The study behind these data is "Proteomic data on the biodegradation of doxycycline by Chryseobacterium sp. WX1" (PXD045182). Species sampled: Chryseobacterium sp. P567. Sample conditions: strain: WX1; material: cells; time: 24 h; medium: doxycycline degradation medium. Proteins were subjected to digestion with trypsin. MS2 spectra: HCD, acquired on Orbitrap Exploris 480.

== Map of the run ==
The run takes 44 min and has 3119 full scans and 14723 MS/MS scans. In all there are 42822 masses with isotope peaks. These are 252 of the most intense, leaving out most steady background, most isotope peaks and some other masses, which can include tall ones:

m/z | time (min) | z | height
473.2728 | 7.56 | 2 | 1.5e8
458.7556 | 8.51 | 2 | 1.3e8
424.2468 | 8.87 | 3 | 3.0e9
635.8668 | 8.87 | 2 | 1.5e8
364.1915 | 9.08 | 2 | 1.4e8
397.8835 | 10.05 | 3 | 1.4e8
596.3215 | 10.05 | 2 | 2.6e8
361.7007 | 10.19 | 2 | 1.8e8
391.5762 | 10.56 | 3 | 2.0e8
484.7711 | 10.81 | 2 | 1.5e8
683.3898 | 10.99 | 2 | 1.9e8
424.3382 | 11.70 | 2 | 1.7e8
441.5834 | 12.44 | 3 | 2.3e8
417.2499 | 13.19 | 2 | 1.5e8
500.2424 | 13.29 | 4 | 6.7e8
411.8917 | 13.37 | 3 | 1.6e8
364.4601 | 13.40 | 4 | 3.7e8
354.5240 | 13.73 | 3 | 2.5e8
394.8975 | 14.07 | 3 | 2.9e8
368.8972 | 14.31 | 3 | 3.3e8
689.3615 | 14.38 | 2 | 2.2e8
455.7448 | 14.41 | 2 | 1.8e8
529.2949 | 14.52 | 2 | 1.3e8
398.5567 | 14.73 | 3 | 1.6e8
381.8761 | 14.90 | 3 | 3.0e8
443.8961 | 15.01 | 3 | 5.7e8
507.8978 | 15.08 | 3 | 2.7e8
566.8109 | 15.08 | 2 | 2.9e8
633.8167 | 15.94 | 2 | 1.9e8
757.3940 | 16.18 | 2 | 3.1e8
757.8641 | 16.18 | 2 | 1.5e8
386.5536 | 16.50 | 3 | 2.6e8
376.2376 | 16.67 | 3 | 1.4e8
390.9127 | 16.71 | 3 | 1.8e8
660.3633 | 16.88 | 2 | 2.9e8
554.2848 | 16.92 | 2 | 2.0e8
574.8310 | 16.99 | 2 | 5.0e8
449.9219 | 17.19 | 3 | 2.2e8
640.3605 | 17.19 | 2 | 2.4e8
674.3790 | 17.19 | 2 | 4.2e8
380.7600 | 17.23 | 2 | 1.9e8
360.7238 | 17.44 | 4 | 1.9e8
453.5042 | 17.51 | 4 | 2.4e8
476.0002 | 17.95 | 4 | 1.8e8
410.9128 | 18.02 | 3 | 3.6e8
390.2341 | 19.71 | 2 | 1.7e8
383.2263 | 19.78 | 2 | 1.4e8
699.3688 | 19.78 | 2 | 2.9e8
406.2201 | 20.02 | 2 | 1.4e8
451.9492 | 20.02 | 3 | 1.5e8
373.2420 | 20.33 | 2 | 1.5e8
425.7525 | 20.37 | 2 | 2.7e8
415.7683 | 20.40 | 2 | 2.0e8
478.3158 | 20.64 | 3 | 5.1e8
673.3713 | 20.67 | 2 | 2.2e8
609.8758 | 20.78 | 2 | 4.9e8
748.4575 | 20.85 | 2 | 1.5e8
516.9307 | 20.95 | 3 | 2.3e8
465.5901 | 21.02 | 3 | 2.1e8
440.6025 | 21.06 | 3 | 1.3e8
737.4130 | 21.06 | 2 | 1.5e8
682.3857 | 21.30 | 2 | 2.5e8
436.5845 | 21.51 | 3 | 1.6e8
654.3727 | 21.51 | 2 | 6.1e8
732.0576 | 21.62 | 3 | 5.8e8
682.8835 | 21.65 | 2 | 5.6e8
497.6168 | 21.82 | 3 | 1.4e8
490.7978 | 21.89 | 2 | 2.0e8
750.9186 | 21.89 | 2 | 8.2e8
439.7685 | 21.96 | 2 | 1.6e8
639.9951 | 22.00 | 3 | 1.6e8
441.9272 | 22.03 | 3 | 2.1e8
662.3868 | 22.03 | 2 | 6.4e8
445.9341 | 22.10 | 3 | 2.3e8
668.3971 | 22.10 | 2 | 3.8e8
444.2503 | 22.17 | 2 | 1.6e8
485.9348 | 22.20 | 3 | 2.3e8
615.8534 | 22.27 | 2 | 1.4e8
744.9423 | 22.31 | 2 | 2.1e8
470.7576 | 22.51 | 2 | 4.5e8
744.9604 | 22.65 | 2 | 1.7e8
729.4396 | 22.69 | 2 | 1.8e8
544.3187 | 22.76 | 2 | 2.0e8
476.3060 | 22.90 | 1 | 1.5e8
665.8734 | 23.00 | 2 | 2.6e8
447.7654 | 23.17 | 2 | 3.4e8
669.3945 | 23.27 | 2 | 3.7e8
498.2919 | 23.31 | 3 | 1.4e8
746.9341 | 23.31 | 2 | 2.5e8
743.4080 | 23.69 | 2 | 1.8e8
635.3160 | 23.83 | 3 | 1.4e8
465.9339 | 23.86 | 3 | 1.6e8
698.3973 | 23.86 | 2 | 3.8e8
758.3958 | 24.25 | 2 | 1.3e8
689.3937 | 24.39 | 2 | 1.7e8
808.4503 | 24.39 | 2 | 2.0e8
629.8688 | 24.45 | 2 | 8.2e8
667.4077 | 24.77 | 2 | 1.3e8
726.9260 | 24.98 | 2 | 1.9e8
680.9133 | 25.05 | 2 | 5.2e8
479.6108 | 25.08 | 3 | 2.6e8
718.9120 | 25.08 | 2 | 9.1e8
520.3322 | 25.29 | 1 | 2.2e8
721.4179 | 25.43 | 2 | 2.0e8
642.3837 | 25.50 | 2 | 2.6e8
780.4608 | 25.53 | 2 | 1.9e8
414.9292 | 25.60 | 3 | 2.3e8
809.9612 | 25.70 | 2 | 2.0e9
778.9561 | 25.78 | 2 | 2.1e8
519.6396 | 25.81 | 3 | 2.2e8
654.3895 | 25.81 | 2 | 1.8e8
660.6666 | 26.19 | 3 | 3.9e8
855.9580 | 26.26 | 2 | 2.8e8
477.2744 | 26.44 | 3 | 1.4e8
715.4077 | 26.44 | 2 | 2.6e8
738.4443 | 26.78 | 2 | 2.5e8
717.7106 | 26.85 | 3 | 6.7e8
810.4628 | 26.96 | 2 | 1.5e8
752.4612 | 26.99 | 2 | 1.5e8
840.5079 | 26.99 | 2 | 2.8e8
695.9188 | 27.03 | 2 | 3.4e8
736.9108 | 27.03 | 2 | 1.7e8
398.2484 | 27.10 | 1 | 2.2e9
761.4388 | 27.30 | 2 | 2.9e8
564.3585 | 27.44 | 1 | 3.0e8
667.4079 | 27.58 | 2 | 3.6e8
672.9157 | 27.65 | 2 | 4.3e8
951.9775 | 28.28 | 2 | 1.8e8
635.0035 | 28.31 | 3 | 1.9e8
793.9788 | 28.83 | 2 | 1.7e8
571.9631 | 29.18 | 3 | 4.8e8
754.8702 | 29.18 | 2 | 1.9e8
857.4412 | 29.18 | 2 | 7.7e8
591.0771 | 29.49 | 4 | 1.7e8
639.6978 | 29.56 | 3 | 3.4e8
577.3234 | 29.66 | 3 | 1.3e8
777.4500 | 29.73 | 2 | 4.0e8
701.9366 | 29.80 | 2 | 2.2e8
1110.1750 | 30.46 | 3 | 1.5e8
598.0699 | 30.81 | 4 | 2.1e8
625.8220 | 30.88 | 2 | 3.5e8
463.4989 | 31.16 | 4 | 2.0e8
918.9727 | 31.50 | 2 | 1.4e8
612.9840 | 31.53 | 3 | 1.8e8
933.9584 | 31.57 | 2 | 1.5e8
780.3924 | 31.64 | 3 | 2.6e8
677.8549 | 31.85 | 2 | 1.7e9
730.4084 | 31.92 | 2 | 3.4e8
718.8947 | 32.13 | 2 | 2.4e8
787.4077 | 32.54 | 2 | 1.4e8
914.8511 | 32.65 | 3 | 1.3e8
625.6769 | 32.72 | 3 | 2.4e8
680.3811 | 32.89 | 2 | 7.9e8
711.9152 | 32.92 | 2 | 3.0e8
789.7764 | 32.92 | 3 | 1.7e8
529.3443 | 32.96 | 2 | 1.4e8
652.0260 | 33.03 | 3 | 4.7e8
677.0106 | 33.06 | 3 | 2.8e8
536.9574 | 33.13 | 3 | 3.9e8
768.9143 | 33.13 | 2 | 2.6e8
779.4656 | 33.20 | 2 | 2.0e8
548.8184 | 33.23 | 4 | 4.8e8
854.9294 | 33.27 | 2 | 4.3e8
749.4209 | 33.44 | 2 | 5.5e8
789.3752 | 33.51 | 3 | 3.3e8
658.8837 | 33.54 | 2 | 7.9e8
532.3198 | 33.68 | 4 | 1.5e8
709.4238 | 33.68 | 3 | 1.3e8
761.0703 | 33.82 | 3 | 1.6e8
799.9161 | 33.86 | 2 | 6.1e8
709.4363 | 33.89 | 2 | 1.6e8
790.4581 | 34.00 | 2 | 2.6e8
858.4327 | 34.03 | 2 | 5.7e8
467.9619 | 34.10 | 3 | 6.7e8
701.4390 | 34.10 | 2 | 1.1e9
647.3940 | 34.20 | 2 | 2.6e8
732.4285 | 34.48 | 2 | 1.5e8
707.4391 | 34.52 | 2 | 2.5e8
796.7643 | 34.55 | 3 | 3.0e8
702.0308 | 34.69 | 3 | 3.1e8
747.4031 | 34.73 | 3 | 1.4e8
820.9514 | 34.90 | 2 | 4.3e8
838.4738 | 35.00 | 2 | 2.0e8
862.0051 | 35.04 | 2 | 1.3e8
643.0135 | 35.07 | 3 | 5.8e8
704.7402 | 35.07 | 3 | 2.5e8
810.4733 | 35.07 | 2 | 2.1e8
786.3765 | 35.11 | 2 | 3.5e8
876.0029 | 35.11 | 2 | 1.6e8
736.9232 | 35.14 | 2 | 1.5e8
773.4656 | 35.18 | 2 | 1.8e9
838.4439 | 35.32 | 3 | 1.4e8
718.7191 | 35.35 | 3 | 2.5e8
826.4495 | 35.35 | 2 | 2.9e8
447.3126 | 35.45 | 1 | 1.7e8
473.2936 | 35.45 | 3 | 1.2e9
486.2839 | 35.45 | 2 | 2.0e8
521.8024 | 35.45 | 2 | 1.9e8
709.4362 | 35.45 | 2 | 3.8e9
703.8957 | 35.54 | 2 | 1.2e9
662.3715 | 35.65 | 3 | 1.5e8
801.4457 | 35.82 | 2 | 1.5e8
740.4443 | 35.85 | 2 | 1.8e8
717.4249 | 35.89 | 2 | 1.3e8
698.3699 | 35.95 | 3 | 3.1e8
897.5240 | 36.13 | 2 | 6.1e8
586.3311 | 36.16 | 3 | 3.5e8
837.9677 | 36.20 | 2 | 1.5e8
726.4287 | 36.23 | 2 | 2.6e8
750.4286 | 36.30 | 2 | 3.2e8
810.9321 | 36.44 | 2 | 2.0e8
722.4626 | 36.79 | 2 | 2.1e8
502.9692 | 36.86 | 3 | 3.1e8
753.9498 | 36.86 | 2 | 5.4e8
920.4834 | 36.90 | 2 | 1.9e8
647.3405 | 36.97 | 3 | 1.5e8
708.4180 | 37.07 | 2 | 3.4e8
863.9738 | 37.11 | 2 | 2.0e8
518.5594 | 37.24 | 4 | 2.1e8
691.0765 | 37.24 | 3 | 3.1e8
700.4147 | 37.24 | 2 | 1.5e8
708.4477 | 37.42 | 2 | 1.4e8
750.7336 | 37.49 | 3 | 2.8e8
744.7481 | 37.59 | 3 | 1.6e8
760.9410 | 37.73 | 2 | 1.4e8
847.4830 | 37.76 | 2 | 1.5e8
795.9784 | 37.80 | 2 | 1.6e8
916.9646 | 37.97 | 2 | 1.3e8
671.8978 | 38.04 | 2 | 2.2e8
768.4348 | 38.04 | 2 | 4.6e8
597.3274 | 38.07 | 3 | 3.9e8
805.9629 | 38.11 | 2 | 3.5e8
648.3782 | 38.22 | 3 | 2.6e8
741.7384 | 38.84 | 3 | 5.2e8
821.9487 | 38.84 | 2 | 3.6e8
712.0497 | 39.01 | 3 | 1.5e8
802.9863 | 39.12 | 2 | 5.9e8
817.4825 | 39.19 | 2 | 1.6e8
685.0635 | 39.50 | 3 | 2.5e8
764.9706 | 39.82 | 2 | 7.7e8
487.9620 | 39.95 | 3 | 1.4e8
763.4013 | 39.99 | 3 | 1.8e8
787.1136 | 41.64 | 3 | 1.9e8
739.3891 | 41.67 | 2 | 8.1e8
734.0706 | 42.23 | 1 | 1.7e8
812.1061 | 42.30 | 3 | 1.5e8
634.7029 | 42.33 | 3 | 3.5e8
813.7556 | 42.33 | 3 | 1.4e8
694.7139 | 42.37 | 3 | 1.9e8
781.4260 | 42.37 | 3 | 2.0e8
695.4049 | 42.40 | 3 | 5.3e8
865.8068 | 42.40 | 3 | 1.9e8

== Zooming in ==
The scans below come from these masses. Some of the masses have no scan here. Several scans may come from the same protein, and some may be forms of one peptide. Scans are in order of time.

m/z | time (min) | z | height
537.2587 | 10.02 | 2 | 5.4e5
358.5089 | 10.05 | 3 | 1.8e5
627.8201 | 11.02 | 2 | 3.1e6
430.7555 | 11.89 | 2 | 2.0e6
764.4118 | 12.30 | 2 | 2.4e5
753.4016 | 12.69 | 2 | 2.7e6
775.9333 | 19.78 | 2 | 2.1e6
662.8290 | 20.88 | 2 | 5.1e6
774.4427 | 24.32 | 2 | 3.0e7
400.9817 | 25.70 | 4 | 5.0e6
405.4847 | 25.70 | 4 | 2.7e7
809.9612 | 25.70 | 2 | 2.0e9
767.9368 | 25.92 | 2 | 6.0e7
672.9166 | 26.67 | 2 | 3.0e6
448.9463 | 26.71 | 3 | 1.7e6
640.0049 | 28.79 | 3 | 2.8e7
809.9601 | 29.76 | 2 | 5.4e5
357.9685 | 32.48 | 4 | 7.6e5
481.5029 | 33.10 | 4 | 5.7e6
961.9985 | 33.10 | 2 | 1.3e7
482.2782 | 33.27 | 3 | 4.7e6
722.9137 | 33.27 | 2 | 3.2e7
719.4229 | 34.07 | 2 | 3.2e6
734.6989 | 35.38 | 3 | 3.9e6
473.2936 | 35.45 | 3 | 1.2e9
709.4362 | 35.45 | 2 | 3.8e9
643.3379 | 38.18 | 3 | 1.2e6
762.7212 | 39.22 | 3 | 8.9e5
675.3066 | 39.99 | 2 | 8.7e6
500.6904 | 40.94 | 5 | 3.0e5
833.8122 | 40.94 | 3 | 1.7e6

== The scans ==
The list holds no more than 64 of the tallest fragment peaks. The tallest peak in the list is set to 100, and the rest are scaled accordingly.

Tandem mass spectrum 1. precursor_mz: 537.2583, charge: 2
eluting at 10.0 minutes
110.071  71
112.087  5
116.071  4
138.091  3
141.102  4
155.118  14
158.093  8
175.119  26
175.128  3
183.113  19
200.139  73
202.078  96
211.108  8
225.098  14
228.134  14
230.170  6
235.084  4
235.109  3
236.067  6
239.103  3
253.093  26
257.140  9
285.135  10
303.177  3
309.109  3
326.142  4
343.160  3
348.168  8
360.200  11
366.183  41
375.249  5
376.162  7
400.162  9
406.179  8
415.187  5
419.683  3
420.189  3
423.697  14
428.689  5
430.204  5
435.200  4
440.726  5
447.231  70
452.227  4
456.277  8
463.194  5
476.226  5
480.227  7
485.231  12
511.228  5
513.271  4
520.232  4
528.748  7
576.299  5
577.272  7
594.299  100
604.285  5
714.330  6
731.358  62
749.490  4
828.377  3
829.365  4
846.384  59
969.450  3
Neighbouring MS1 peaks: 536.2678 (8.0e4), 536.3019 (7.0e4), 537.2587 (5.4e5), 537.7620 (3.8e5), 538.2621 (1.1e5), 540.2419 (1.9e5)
Best hit: NLDHFSGQR, 99%
Source protein: 5'(3')-deoxyribonucleotidase (EU348_06505, A0A411DKH8, Chryseobacterium indologenes)
Labelled peaks:
  110.071 imm H
  112.087 imm R-NH3
  158.093 y1-NH3+
  175.119 y1+
  200.139 a2+
  211.108 b2-NH3+
  225.098 internal DH-CO
  228.134 b2+
  235.109 internal FS
  253.093 internal DH
  257.140 internal HF-CO
  285.135 internal HF
  303.177 y2+
  343.160 b3+
  360.200 y3+
  366.183 y6++
  400.162 internal DHF
  415.187 y7-NH3++
  420.189 internal FSGQ
  423.697 y7++
  430.204 y4-NH3+
  447.231 y4+
  463.194 b4-NH3+
  528.748 p-NH3++
  577.272 y5-NH3+
  594.299 y5+
  731.358 y6+
  828.377 y7-H2O+
  829.365 y7-NH3+
  846.384 y7+

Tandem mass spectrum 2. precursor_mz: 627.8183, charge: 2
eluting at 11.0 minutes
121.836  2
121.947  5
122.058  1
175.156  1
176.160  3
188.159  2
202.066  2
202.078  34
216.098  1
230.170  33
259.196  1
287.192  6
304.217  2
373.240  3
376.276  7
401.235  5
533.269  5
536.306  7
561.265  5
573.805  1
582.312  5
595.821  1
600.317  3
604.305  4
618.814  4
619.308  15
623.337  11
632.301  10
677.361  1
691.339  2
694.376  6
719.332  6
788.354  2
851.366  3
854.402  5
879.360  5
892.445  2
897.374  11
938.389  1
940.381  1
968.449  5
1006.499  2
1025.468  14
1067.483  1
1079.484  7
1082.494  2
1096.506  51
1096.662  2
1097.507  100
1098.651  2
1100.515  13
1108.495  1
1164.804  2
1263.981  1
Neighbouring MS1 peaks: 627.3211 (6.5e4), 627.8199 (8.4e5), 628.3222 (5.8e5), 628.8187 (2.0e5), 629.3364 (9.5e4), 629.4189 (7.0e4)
Best hit: [+229.1629]-GNC[+57.0215]ASC[+57.0215]K[+229.1629], 99%
Source protein: TonB-dependent receptor (EU348_17790, A0A411DRF8, Chryseobacterium indologenes)
Labelled peaks:
  230.170 tag ion
  259.196 a1+
  287.192 b1+
  373.240 a2+
  376.276 y1+
  401.235 b2+
  533.269 a3+
  536.306 y2+
  561.265 b3+
  604.305 a4+
  618.814 p-H2O++
  619.308 p-NH3++
  623.337 y3+
  632.301 b4+
  691.339 a5+
  694.376 y4+
  719.332 b5+
  851.366 a6+
  854.402 y5+
  879.360 b6+
  968.449 y6+

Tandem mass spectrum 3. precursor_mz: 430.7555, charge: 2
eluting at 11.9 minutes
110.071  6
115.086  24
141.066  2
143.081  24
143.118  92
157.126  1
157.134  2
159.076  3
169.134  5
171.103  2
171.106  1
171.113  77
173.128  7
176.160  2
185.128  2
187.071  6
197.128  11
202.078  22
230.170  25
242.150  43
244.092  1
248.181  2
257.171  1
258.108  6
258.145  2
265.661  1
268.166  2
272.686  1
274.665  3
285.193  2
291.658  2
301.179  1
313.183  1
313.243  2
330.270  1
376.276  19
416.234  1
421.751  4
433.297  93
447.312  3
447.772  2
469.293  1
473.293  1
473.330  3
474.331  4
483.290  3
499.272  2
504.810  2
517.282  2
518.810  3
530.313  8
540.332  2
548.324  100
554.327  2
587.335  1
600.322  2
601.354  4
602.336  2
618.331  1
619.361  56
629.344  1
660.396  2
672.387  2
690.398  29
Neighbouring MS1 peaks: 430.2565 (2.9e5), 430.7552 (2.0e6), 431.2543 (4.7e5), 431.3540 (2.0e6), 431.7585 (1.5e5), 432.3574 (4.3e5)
Best hit: GLAADGK[+229.1629], 95%
Source protein: Tetratricopeptide repeat protein (EU348_01945, A0A411DI06, Chryseobacterium indologenes)
Labelled peaks:
  115.086 internal AA-CO
  143.081 internal AA
  143.118 a2+
  157.134 internal LA-CO
  159.076 internal AD-CO
  171.113 b2+
  185.128 internal LA
  187.071 internal AD
  230.170 tag ion
  242.150 b3+
  244.092 internal ADG
  258.108 internal AAD
  285.193 a4+
  301.179 y4-H2O++
  313.183 b4+
  376.276 y1+
  421.751 p-H2O++
  433.297 y2+
  530.313 y3-H2O+
  548.324 y3+
  601.354 y4-H2O+
  602.336 y4-NH3+
  619.361 y4+
  672.387 y5-H2O+
  690.398 y5+

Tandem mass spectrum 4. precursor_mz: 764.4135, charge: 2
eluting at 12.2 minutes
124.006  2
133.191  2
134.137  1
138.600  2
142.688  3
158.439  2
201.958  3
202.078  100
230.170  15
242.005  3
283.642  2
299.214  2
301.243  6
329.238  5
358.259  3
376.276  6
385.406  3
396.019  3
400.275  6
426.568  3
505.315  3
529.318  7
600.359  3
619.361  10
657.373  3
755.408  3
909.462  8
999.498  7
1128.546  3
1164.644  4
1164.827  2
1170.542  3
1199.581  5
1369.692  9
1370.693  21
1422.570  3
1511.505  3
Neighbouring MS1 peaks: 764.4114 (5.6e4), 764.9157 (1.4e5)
Best hit: [+229.1629]-VAEAGHDNEK[+229.1629], 98%
Source protein: TonB-dependent receptor (EU348_17790, A0A411DRF8, Chryseobacterium indologenes)
Labelled peaks:
  230.170 tag ion
  301.243 a1+
  329.238 b1+
  376.276 y1+
  400.275 b2+
  505.315 y2+
  529.318 b3+
  600.359 b4+
  619.361 y3+
  657.373 b5+
  755.408 p-H2O++
  909.462 b7+
  999.498 y7+
  1128.546 y8+
  1199.581 y9+

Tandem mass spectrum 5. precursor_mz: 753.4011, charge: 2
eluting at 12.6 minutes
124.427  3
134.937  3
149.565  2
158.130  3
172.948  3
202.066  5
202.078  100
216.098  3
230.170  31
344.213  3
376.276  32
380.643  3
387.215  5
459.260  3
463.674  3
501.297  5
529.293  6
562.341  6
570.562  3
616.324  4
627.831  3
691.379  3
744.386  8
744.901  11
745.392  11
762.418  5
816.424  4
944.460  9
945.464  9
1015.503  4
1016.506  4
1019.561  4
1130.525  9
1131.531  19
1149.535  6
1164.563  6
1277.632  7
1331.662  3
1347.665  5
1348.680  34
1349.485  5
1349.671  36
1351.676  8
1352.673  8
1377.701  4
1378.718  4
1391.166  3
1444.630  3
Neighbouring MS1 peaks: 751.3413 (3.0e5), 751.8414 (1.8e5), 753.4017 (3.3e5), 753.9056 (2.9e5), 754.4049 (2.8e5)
Best hit: [+229.1629]-GGGGASQAEADK[+229.1629], 99%
Source protein: Tetratricopeptide repeat protein (EU348_01945, A0A411DI06, Chryseobacterium indologenes)
Labelled peaks:
  216.098 internal GAS
  230.170 tag ion
  344.213 b2+
  376.276 y1+
  501.297 a5+
  529.293 b5+
  562.341 y3+
  616.324 b6+
  691.379 y4+
  744.386 b7+
  745.392 y5-NH3+
  762.418 y5+
  944.460 b9+
  945.464 b9+ 13C
  1015.503 b10+
  1016.506 b10+ 13C
  1130.525 b11+

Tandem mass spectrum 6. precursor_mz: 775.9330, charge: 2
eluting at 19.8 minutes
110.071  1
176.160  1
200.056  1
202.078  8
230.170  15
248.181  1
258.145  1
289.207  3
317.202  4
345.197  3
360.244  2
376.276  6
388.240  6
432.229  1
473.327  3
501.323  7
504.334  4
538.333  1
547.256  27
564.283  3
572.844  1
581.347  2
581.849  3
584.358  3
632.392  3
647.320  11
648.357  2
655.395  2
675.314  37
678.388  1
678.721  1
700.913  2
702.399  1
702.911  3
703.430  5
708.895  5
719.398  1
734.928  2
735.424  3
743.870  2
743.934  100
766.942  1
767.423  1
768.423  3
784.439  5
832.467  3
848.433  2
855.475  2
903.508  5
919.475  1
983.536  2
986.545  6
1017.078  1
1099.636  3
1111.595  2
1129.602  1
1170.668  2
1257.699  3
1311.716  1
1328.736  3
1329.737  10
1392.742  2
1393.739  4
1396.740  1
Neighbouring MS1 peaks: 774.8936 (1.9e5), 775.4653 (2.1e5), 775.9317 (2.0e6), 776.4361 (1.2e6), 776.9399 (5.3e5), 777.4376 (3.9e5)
Best hit: [+229.1629]-SALM[+15.9949]AEAQQK[+229.1629], 99%
Source protein: Tetratricopeptide repeat protein (EU348_01945, A0A411DI06, Chryseobacterium indologenes)
Labelled peaks:
  230.170 tag ion
  289.207 a1+
  317.202 b1+
  360.244 a2+
  376.276 y1+
  388.240 b2+
  473.327 a3+
  501.323 b3+
  504.334 y2+
  584.358 b4-CH4SO+
  632.392 y3+
  648.357 b4+
  655.395 b5-CH4SO+
  703.430 y4+
  719.398 b5+
  743.934 p-CH4SO++
  767.423 p-NH3++
  784.439 b6-CH4SO+
  832.467 y5+
  848.433 b6+
  855.475 b7-CH4SO+
  903.508 y6+
  919.475 b7+
  983.536 b8-CH4SO+
  986.545 y7-CH4SO+
  1099.636 y8-CH4SO+
  1111.595 b9-CH4SO+
  1170.668 y9-CH4SO+

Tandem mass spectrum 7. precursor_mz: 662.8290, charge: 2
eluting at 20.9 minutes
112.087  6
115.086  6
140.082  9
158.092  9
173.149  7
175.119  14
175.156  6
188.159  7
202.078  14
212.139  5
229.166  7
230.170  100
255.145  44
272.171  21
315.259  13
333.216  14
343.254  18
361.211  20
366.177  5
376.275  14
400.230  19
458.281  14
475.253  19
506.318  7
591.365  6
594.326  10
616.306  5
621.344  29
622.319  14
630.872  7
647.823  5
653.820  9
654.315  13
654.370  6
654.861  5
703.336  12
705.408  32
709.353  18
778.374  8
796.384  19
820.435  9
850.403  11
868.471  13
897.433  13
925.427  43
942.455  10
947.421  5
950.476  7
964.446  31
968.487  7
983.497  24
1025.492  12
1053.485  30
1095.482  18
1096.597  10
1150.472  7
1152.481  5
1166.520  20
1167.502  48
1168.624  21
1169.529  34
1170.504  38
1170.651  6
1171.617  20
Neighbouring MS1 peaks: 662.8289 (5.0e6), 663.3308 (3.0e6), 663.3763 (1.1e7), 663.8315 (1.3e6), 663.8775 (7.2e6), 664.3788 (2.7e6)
Best hit: [+229.1629]-MNFSSEQPR, 99%
Source protein: Ribokinase (EU348_05210, A0A411DJS6, Chryseobacterium indologenes)
Labelled peaks:
  112.087 imm R-NH3
  158.092 y1-NH3+
  175.119 y1+
  230.170 tag ion
  255.145 y2-NH3+
  272.171 y2+
  333.216 a1+
  361.211 b1+
  400.230 y3+
  475.253 b2+
  594.326 a3+
  616.306 y5+
  622.319 b3+
  653.820 p-H2O++
  654.315 p-NH3++
  703.336 y6+
  709.353 b4+
  778.374 b5-H2O+
  796.384 b5+
  850.403 y7+
  897.433 a6+
  925.427 b6+
  947.421 y8-NH3+
  964.446 y8+
  1025.492 a7+
  1053.485 b7+

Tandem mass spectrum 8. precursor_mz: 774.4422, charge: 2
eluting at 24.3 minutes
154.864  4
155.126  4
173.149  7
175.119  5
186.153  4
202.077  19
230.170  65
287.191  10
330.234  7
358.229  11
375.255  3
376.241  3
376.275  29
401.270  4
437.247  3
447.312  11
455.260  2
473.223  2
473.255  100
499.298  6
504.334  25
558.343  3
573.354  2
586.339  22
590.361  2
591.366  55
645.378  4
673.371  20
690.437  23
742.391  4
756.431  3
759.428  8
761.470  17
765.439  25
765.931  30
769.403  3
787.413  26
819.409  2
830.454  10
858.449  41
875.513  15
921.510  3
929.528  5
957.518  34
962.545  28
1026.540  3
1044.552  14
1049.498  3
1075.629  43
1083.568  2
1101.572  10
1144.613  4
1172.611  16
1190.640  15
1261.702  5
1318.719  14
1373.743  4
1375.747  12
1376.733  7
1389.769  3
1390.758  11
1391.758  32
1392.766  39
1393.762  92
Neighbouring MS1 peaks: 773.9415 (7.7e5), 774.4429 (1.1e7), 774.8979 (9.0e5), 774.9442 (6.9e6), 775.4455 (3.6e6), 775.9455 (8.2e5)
Best hit: [+229.1629]-GADLSNAVSGAK[+229.1629], 99%
Source protein: HU family DNA-binding protein (EG352_10755, A0A1Z3W477, Chryseobacterium indologenes)
Labelled peaks:
  230.170 tag ion
  287.191 b1+
  330.234 a2+
  358.229 b2+
  376.275 y1+
  447.312 y2+
  473.255 b3+
  504.334 y3+
  558.343 a4+
  573.354 y4-H2O+
  586.339 b4+
  591.366 y4+
  645.378 a5+
  673.371 b5+
  690.437 y5+
  761.470 y6+
  765.439 p-H2O++
  765.931 p-NH3++
  769.403 b6-H2O+
  787.413 b6+
  830.454 a7+
  858.449 b7+
  875.513 y7+
  929.528 a8+
  957.518 b8+
  962.545 y8+
  1026.540 b9-H2O+
  1044.552 b9+
  1075.629 y9+
  1083.568 b10-H2O+
  1101.572 b10+
  1144.613 a11+
  1172.611 b11+
  1261.702 y11+

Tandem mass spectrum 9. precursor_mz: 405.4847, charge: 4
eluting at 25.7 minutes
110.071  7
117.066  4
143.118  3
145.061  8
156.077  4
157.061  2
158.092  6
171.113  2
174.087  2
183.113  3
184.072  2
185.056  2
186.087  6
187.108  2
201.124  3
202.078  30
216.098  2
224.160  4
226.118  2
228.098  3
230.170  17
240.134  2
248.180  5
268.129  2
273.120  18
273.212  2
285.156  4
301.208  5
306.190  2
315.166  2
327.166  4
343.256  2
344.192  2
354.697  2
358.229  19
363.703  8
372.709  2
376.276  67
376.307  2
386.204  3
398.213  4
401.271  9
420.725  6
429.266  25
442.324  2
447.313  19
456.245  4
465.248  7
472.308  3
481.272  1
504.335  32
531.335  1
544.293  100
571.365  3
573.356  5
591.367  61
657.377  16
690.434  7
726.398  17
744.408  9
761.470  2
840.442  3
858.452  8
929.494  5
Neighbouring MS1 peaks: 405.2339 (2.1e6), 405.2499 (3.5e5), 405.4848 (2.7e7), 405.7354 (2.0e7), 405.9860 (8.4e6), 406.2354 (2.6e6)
Against scan 8, the neutral mass is about 71.04 Da heavier. Shared peaks include that scan's y1+, y2+, y3+, y4+, y5+ and y6+. Moved by the same mass: that scan's b1+ to 358.229 (b2+ here), b2+ to 429.266 (b3+ here), b3+ to 544.293 (b4+ here), b4+ to 657.377 (b5+ here), b5+ to 744.408 (b6+ here).
Best hit: [+229.1629]-AGADLSNAVSGAK[+229.1629], 99%
Source protein: HU family DNA-binding protein (EG352_10755, A0A1Z3W477, Chryseobacterium indologenes)
Labelled peaks:
  117.066 internal SG-CO
  143.118 internal AV-CO
  145.061 internal SG
  158.092 internal NA-CO
  171.113 internal AV
  183.113 internal LS-H2O
  186.087 internal NA
  187.108 internal VS
  201.124 internal LS
  216.098 internal SGA
  224.160 y2++
  230.170 tag ion
  273.120 internal SNA
  273.212 a1+
  285.156 internal NAV
  301.208 b1+
  315.166 internal LSN
  358.229 b2+
  376.276 y1+
  386.204 internal LSNA
  401.271 a3+
  429.266 b3+
  447.313 y2+
  504.335 y3+
  544.293 b4+
  573.356 y4-H2O+
  591.367 y4+
  657.377 b5+
  690.434 y5+
  726.398 b6-H2O+
  744.408 b6+
  761.470 y6+
  840.442 b7-H2O+
  858.452 b7+
  929.494 b8+

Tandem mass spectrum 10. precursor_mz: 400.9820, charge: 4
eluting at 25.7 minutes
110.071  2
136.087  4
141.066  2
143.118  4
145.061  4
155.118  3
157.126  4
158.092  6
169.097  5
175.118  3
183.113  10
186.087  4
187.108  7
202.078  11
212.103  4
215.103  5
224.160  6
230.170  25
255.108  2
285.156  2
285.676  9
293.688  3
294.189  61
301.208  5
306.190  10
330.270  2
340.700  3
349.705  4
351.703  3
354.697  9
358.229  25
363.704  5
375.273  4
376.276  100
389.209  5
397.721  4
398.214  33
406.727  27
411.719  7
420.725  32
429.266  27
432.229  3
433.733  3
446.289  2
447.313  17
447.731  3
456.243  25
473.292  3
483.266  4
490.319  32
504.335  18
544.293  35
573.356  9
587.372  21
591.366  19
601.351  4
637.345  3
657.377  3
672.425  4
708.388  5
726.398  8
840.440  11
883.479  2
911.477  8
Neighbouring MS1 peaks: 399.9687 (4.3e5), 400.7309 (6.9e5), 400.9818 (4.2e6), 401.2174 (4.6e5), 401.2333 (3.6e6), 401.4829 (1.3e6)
Compared with scan 9, the neutral mass is about 18.01 Da lighter. Shared peaks include scan 9's b3+, b4+, b5+, y1+, y2+, y2++, y3+ and y4+. Moved by the same mass: scan 9's b6+ to 726.398, b7+ to 840.440, b8+ to 911.477.
Best hit: [+229.1629]-AGADLS[-18.0106]NAVSGAK[+229.1629], 90%
Source protein: HU family DNA-binding protein (EG352_10755, A0A1Z3W477, Chryseobacterium indologenes)
Labelled peaks:
  145.061 internal SG
  155.118 internal LS[-18.0106]-CO
  158.092 internal NA-CO
  169.097 internal VS-H2O
  183.113 internal LS[-18.0106]
  186.087 internal NA
  187.108 internal VS
  224.160 y2++
  230.170 tag ion
  255.108 internal S[-18.0106]NA
  285.156 internal NAV
  301.208 b1+
  358.229 b2+
  376.276 y1+
  429.266 b3+
  447.313 y2+
  504.335 y3+
  544.293 b4+
  573.356 y4-H2O+
  591.366 y4+
  657.377 b5+
  672.425 y5-H2O+
  708.388 b6-H2O+
  726.398 b6+
  840.440 b7+
  883.479 a8+
  911.477 b8+

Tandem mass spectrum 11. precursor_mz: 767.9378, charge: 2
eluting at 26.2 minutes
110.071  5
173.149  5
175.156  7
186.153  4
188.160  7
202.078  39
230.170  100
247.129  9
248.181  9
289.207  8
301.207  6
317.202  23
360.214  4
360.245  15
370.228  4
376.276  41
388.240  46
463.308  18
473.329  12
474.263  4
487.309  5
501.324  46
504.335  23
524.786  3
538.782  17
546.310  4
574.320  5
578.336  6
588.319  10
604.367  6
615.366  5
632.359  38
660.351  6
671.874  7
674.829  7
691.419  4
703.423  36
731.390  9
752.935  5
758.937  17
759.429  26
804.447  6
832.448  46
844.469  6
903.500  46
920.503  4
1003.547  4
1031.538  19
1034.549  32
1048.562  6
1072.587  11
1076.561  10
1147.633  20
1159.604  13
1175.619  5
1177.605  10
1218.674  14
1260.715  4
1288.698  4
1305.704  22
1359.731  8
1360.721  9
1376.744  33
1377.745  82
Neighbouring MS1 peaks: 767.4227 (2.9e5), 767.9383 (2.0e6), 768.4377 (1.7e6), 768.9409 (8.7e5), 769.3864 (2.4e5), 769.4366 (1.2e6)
Relative to scan 6, this peptide measures about 15.99 Da lighter. Recurring here: scan 6's b1+, b2+, b3+, y1+, y2+, y4+ and y6+. Shifted by that mass: scan 6's b4+ to 632.359, b6+ to 832.448.
Best hit: [+229.1629]-SALMAEAQQK[+229.1629], 99%
Source protein: Tetratricopeptide repeat protein (EU348_01945, A0A411DI06, Chryseobacterium indologenes)
Labelled peaks:
  230.170 tag ion
  289.207 a1+
  317.202 b1+
  360.245 a2+
  370.228 b2-H2O+
  376.276 y1+
  388.240 b2+
  473.329 a3+
  487.309 y2-NH3+
  501.324 b3+
  504.335 y2+
  574.320 y8++
  604.367 a4+
  615.366 y3-NH3+
  632.359 b4+
  703.423 y4+
  758.937 p-H2O++
  759.429 p-NH3++
  804.447 a6+
  832.448 b6+
  903.500 y6+
  1003.547 a8+
  1031.538 b8+
  1034.549 y7+
  1147.633 y8+
  1159.604 b9+
  1218.674 y9+

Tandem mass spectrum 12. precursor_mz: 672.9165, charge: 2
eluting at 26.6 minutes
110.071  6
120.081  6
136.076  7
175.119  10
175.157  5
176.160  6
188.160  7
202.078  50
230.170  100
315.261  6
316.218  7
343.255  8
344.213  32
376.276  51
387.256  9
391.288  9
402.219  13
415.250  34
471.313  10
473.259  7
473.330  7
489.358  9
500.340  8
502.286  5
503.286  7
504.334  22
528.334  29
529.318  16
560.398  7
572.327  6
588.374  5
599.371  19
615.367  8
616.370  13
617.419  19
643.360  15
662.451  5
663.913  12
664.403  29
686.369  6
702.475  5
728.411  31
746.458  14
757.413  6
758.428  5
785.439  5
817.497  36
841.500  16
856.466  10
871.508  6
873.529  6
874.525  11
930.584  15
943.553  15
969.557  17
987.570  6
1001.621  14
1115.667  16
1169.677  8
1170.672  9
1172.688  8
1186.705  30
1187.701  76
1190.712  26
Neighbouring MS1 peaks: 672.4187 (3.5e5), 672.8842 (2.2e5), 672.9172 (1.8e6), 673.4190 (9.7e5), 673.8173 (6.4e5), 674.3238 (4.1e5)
Best hit: [+229.1629]-NAIAEIQK[+229.1629], 99%
Source protein: a variant or close relative of Tetratricopeptide repeat protein (EU348_01945, A0A411DI06, Chryseobacterium indologenes)
Labelled peaks:
  230.170 tag ion
  316.218 a1+
  344.213 b1+
  376.276 y1+
  387.256 a2+
  415.250 b2+
  500.340 a3+
  504.334 y2+
  528.334 b3+
  599.371 b4+
  617.419 y3+
  663.913 p-H2O++
  664.403 p-NH3++
  728.411 b5+
  746.458 y4+
  817.497 y5+
  841.500 b6+
  930.584 y6+
  969.557 b7+
  1001.621 y7+

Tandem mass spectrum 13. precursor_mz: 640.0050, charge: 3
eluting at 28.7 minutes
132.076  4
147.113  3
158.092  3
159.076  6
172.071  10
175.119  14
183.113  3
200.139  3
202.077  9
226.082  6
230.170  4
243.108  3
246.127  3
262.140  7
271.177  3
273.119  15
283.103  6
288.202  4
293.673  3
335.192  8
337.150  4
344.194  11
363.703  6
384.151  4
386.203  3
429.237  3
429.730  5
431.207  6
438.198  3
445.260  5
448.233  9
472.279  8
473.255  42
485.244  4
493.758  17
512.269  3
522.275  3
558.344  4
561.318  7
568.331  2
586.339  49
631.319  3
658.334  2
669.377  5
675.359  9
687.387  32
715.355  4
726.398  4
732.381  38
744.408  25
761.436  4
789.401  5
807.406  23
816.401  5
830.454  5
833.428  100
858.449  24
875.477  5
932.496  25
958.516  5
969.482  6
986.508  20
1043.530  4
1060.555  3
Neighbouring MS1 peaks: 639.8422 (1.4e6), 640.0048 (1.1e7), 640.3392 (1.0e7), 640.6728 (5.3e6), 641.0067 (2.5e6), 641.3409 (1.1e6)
Best hit: [+229.1629]-NEITGNQVTGNLC[+57.0215]IR, 99%
Source protein: Acetate--CoA ligase (acs, A0AAD0YT04, Chryseobacterium indologenes)
Labelled peaks:
  158.092 y1-NH3+
  159.076 internal TG
  172.071 internal GN
  175.119 y1+
  230.170 tag ion
  243.108 internal NQ
  271.177 y2-NH3+
  273.119 internal TGN
  288.202 y2+
  386.203 internal ITGN
  431.207 y3-NH3+
  445.260 a2+
  448.233 y3+
  473.255 b2+
  558.344 a3+
  561.318 y4+
  568.331 b3-H2O+
  586.339 b3+
  658.334 y5-NH3+
  669.377 b4-H2O+
  675.359 y5+
  687.387 b4+
  715.355 y6-NH3+
  726.398 b5-H2O+
  732.381 y6+
  744.408 b5+
  816.401 y7-NH3+
  830.454 a6+
  833.428 y7+
  858.449 b6+
  932.496 y8+
  958.516 a7+
  969.482 b7-NH3+
  986.508 b7+
  1043.530 y9-NH3+
  1060.555 y9+

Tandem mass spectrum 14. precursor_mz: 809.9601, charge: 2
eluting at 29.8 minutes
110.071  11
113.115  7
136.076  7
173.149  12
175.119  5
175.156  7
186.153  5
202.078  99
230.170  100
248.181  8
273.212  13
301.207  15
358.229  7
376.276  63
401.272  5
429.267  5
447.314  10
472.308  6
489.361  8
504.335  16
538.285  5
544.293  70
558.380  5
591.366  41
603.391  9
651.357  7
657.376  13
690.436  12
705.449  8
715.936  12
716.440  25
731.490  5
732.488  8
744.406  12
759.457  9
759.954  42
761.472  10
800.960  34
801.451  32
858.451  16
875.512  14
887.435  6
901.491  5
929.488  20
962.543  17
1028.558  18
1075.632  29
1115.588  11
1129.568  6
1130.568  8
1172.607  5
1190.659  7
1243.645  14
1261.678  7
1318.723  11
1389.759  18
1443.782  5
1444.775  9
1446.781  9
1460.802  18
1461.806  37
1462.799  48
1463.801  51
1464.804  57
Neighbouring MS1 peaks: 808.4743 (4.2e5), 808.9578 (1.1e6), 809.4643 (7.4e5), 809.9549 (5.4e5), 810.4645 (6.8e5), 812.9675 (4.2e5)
Same neutral mass as scan 9, at another charge, but 4 min later. Recurring here: scan 9's b7+, b8+, y1+, y2+, y3+, y4+, y5+ and y6+.
Best hit: [+229.1629]-AGADLSNAVSGAK[+229.1629], 99%
Source protein: HU family DNA-binding protein (EG352_10755, A0A1Z3W477, Chryseobacterium indologenes)
Labelled peaks:
  230.170 tag ion
  273.212 a1+
  301.207 b1+
  358.229 b2+
  376.276 y1+
  401.272 a3+
  429.267 b3+
  447.314 y2+
  504.335 y3+
  544.293 b4+
  591.366 y4+
  657.376 b5+
  690.436 y5+
  744.406 b6+
  761.472 y6+
  800.960 p-H2O++
  801.451 p-NH3++
  858.451 b7+
  875.512 y7+
  901.491 a8+
  929.488 b8+
  962.543 y8+
  1028.558 b9+
  1075.632 y9+
  1115.588 b10+
  1172.607 b11+
  1190.659 y10+
  1243.645 b12+
  1318.723 y12+

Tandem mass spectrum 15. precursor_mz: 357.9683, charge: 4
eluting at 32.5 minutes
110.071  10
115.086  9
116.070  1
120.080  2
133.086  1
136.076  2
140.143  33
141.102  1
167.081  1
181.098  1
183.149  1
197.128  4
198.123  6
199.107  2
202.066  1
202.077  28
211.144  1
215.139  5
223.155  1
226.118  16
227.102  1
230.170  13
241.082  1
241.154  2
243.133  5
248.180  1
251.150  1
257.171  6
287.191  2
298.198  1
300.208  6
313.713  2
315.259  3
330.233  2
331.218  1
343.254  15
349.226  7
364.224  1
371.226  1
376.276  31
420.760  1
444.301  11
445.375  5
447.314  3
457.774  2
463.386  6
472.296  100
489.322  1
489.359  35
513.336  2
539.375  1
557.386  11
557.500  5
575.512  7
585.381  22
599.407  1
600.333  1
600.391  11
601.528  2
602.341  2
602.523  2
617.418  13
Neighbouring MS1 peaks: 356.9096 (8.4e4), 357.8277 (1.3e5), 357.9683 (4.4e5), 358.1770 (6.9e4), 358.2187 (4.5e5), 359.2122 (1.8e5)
Best hit: no peptide assigned

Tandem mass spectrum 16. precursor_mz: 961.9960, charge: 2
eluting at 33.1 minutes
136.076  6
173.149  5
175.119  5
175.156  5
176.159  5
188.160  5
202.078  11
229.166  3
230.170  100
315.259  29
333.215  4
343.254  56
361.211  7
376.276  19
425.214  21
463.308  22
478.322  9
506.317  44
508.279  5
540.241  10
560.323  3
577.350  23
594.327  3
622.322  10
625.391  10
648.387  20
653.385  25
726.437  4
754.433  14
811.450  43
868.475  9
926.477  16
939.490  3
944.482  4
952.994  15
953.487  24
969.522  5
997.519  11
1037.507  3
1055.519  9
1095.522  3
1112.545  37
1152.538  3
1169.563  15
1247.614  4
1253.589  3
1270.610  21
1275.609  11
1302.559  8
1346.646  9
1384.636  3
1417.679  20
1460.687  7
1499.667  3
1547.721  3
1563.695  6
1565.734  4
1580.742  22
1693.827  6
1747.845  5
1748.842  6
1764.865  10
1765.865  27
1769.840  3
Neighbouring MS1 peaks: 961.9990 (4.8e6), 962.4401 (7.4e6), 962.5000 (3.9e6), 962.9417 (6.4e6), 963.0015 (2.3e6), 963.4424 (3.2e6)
Best hit: [+229.1629]-LYFTNEDYANSK[+229.1629], 99%
Source protein: Tetratricopeptide repeat protein (EU348_01945, A0A411DI06, Chryseobacterium indologenes)
Labelled peaks:
  136.076 imm Y
  230.170 tag ion
  315.259 a1+
  343.254 b1+
  376.276 y1+
  463.308 y2+
  478.322 a2+
  506.317 b2+
  560.323 y3-NH3+
  577.350 y3+
  625.391 a3+
  648.387 y4+
  653.385 b3+
  726.437 a4+
  754.433 b4+
  811.450 y5+
  868.475 b5+
  926.477 y6+
  952.994 p-H2O++
  953.487 p-NH3++
  969.522 a6+
  997.519 b6+
  1037.507 y7-H2O+
  1055.519 y7+
  1095.522 b7-NH3+
  1112.545 b7+
  1152.538 y8-NH3+
  1169.563 y8+
  1247.614 a8+
  1253.589 y9-NH3+
  1270.610 y9+
  1275.609 b8+
  1346.646 b9+
  1417.679 y10+
  1460.687 b10+
  1547.721 b11+
  1580.742 y11+

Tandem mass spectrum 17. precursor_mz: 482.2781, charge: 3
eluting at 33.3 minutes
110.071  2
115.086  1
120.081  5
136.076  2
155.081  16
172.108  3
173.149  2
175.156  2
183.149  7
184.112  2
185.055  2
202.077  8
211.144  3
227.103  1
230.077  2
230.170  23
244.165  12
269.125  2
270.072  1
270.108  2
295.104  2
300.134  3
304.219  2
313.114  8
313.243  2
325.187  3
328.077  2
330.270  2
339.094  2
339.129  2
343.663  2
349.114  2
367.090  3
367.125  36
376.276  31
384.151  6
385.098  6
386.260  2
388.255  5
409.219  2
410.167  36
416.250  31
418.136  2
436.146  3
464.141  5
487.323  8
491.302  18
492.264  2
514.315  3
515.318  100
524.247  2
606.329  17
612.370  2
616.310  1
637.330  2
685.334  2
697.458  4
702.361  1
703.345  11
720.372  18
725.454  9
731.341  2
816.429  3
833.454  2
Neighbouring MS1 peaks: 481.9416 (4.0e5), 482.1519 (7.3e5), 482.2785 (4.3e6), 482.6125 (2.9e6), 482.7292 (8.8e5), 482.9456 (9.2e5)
Best hit: [+229.1629]-WVPLNDDK[+229.1629], 99%
Source protein: 6-phosphogluconolactonase (pgl, A0A411DHE2, Chryseobacterium indologenes)
Labelled peaks:
  183.149 internal PL-CO
  211.144 internal PL
  230.077 internal ND
  230.170 tag ion
  325.187 internal PLN
  376.276 y1+
  388.255 a1+
  416.250 b1+
  487.323 a2+
  491.302 y2+
  515.318 b2+
  606.329 y3+
  612.370 b3+
  697.458 a4+
  702.361 y4-H2O+
  703.345 y4-NH3+
  720.372 y4+
  725.454 b4+
  816.429 y5-NH3+
  833.454 y5+

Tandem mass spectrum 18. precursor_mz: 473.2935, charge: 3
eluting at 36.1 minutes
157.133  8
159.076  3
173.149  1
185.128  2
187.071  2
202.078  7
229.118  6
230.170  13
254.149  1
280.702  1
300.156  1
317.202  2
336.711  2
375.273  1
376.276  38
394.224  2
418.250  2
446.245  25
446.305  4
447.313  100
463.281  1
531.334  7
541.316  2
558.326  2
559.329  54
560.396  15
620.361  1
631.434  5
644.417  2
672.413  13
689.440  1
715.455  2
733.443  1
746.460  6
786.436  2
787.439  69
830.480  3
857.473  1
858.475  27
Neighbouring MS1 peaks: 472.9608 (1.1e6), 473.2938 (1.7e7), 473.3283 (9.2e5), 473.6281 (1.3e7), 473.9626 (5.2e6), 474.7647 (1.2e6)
Best hit: [+229.1629]-SELIDAIAK[+229.1629], 99%
Source protein: HU family DNA-binding protein (EG352_10755, A0A1Z3W477, Chryseobacterium indologenes)
Labelled peaks:
  157.133 internal AI-CO
  159.076 internal DA-CO
  185.128 internal AI
  187.071 internal DA
  229.118 internal ID
  230.170 tag ion
  280.702 y3++
  300.156 internal IDA
  317.202 b1+
  376.276 y1+
  418.250 a2+
  446.245 b2+
  447.313 y2+
  531.334 a3+
  541.316 b3-H2O+
  559.329 b3+
  560.396 y3+
  631.434 y4+
  644.417 a4+
  672.413 b4+
  746.460 y5+
  787.439 b5+
  830.480 a6+
  858.475 b6+

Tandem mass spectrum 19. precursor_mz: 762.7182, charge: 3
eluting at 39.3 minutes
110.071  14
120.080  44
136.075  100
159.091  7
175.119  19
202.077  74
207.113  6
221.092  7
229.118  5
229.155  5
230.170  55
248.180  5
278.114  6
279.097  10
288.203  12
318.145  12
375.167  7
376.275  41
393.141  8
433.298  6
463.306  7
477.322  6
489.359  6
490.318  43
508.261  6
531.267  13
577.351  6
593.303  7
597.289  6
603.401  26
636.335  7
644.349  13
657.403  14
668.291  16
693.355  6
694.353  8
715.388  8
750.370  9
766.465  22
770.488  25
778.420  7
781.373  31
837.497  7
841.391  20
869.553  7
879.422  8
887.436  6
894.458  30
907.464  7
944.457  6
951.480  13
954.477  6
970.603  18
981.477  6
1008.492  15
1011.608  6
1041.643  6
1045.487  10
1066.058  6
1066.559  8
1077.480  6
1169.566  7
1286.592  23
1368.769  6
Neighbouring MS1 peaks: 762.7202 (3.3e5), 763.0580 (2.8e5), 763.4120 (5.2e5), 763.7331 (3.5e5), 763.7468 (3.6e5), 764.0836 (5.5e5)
Best hit: [+229.1629]-DYC[+57.0215]LIGGYDYAYLNK[+229.1629], 99%
Source protein: DUF2236 domain-containing protein (EU348_06405, A0A411DKE6, Chryseobacterium indologenes)
Labelled peaks:
  136.075 imm Y
  230.170 tag ion
  278.114 internal GGY
  376.275 y1+
  393.141 internal GGYD
  490.318 y2+
  508.261 b2+
  603.401 y3+
  668.291 b3+
  766.465 y4+
  781.373 b4+
  837.497 y5+
  894.458 b5+
  951.480 b6+
  1008.492 b7+
  1286.592 b9+

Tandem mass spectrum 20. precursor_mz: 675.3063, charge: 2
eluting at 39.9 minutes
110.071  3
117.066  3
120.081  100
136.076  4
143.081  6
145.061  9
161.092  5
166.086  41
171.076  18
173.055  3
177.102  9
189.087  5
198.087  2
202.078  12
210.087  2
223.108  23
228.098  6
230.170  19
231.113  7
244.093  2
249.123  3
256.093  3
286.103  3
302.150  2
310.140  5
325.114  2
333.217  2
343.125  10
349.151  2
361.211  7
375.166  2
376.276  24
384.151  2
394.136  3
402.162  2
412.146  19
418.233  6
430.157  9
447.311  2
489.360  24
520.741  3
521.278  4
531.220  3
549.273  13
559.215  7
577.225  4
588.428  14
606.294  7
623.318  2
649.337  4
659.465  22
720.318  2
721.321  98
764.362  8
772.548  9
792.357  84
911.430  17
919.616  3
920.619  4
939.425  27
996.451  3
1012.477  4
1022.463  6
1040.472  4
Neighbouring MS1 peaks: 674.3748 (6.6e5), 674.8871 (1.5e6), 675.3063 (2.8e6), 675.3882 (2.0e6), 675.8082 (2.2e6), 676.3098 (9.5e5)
Best hit: [+229.1629]-MGMGDAFTSGF, 99%
Source protein: Ribokinase (EU348_05210, A0A411DJS6, Chryseobacterium indologenes)
Labelled peaks:
  117.066 internal SG-CO
  120.081 imm F
  145.061 internal SG
  161.092 internal TS-CO
  166.086 y1+
  171.076 internal TS-H2O
  173.055 internal GD
  189.087 internal TS
  223.108 y2+
  230.170 tag ion
  231.113 internal FT-H2O
  244.093 internal GDA
  249.123 internal FT
  310.140 y3+
  333.217 a1+
  361.211 b1+
  418.233 b2+
  521.278 a3+
  549.273 b3+
  606.294 b4+
  721.321 b5+
  764.362 a6+
  792.357 b6+
  911.430 a7+
  939.425 b7+
  1012.477 a8+
  1022.463 b8-H2O+
  1040.472 b8+

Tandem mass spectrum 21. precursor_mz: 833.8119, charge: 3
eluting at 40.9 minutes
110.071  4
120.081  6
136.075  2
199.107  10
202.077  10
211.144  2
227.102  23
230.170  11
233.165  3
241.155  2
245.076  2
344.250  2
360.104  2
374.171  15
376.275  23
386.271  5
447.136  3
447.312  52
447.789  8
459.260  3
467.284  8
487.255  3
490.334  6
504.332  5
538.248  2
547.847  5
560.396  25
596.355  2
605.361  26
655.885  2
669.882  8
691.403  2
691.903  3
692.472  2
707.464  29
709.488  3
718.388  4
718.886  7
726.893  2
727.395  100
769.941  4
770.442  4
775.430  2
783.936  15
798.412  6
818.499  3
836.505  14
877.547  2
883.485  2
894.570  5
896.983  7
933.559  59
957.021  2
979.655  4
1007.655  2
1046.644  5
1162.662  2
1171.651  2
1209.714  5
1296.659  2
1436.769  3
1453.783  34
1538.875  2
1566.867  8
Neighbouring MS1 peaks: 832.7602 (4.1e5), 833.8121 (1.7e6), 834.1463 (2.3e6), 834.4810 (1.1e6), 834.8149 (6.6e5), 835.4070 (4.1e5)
Best hit: [+229.1629]-RPLIANISDEDLPEFIAK[+229.1629], 99%
Source protein: Shikimate kinase (aroK, A0A4U8VPM9, Chryseobacterium indologenes)
Labelled peaks:
  120.081 imm F
  199.107 internal PE-CO
  211.144 internal PL
  227.102 internal PE
  230.170 tag ion
  245.076 internal DE
  360.104 internal DED
  374.171 internal PEF
  376.275 y1+
  386.271 b1+
  447.136 internal SDED
  447.312 y2+
  447.789 b6++
  467.284 y6++
  487.255 internal LPEF
  504.332 b7++
  547.847 b8++
  560.396 y3+
  596.355 b9-H2O++
  605.361 b9++
  669.882 b10++
  707.464 y4+
  709.488 b4+
  718.388 b11-H2O++
  718.886 b11-NH3++
  727.395 b11++
  775.430 b12-NH3++
  783.936 b12++
  818.499 y5-H2O+
  836.505 y5+
  877.547 b6-NH3+
  894.570 b6+
  896.983 b14++
  933.559 y6+
  979.655 a7+
  1007.655 b7+
  1046.644 y7+
  1209.714 b9+
  1436.769 b11-NH3+
  1453.783 b11+
  1538.875 a12+
  1566.867 b12+

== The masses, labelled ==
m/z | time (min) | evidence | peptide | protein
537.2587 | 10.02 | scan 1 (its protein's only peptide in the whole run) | NLDHFSGQR | 5'(3')-deoxyribonucleotidase (A0A411DKH8) (rests on one peptide)
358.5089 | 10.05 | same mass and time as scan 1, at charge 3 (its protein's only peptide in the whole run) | NLDHFSGQR | 5'(3')-deoxyribonucleotidase (A0A411DKH8) (rests on one peptide)
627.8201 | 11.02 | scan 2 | [+229.1629]-GNC[+57.0215]ASC[+57.0215]K[+229.1629] | TonB-dependent receptor (A0A411DRF8)
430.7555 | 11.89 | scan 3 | GLAADGK[+229.1629] | Tetratricopeptide repeat protein (A0A411DI06)
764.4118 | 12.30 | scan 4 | [+229.1629]-VAEAGHDNEK[+229.1629] | TonB-dependent receptor (A0A411DRF8)
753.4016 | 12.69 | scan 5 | [+229.1629]-GGGGASQAEADK[+229.1629] | Tetratricopeptide repeat protein (A0A411DI06)
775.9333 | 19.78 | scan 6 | [+229.1629]-SALM[+15.9949]AEAQQK[+229.1629] | Tetratricopeptide repeat protein (A0A411DI06)
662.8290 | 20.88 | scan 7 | [+229.1629]-MNFSSEQPR | Ribokinase (A0A411DJS6)
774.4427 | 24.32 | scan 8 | [+229.1629]-GADLSNAVSGAK[+229.1629] | HU family DNA-binding protein (A0A1Z3W477)
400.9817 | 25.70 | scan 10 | [+229.1629]-AGADLS[-18.0106]NAVSGAK[+229.1629] | HU family DNA-binding protein (A0A1Z3W477)
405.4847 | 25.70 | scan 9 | [+229.1629]-AGADLSNAVSGAK[+229.1629] | HU family DNA-binding protein (A0A1Z3W477)
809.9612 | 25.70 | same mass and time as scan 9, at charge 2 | [+229.1629]-AGADLSNAVSGAK[+229.1629] | HU family DNA-binding protein (A0A1Z3W477)
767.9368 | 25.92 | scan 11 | [+229.1629]-SALMAEAQQK[+229.1629] | Tetratricopeptide repeat protein (A0A411DI06)
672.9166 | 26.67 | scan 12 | [+229.1629]-NAIAEIQK[+229.1629] | a variant or close relative of Tetratricopeptide repeat protein (A0A411DI06)
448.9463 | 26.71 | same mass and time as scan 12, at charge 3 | [+229.1629]-NAIAEIQK[+229.1629] | a variant or close relative of Tetratricopeptide repeat protein (A0A411DI06)
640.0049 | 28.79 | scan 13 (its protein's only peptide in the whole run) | [+229.1629]-NEITGNQVTGNLC[+57.0215]IR | acs (rests on one peptide)
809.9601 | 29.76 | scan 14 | [+229.1629]-AGADLSNAVSGAK[+229.1629] | HU family DNA-binding protein (A0A1Z3W477)
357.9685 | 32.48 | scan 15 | no label | -
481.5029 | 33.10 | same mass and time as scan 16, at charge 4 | [+229.1629]-LYFTNEDYANSK[+229.1629] | Tetratricopeptide repeat protein (A0A411DI06)
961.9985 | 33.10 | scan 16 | [+229.1629]-LYFTNEDYANSK[+229.1629] | Tetratricopeptide repeat protein (A0A411DI06)
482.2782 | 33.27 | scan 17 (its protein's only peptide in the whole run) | [+229.1629]-WVPLNDDK[+229.1629] | pgl (rests on one peptide)
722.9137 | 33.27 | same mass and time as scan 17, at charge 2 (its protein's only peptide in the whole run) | [+229.1629]-WVPLNDDK[+229.1629] | pgl (rests on one peptide)
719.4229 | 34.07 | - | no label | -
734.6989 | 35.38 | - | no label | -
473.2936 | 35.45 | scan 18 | [+229.1629]-SELIDAIAK[+229.1629] | HU family DNA-binding protein (A0A1Z3W477)
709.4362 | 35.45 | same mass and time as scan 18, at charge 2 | [+229.1629]-SELIDAIAK[+229.1629] | HU family DNA-binding protein (A0A1Z3W477)
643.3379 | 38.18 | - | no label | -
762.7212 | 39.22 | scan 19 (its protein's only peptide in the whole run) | [+229.1629]-DYC[+57.0215]LIGGYDYAYLNK[+229.1629] | DUF2236 domain-containing protein (A0A411DKE6) (rests on one peptide)
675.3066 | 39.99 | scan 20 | [+229.1629]-MGMGDAFTSGF | Ribokinase (A0A411DJS6)
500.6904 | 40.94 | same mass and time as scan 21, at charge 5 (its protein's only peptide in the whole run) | [+229.1629]-RPLIANISDEDLPEFIAK[+229.1629] | aroK (rests on one peptide)
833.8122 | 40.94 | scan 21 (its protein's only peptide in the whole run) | [+229.1629]-RPLIANISDEDLPEFIAK[+229.1629] | aroK (rests on one peptide)

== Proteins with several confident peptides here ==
- Scans 2 and 4: 2 peptides of TonB-dependent receptor (EU348_17790, A0A411DRF8, Chryseobacterium indologenes). These scans cover residues 80-89 and 139-145 of its 901 residues.
- Scans 3, 5, 6, 11, 12 and 16: 5 peptides of Tetratricopeptide repeat protein (EU348_01945, A0A411DI06, Chryseobacterium indologenes) or of its close relatives.
- Scans 7 and 20: 2 peptides of Ribokinase (EU348_05210, A0A411DJS6, Chryseobacterium indologenes). These scans cover residues 1-9 and 244-254 of its 296 residues.
- Scans 8, 9, 10, 14 and 18: 3 peptides of HU family DNA-binding protein (EG352_10755, A0A1Z3W477, Chryseobacterium indologenes). These scans cover residues 4-12 and 82-94 of its 96 residues.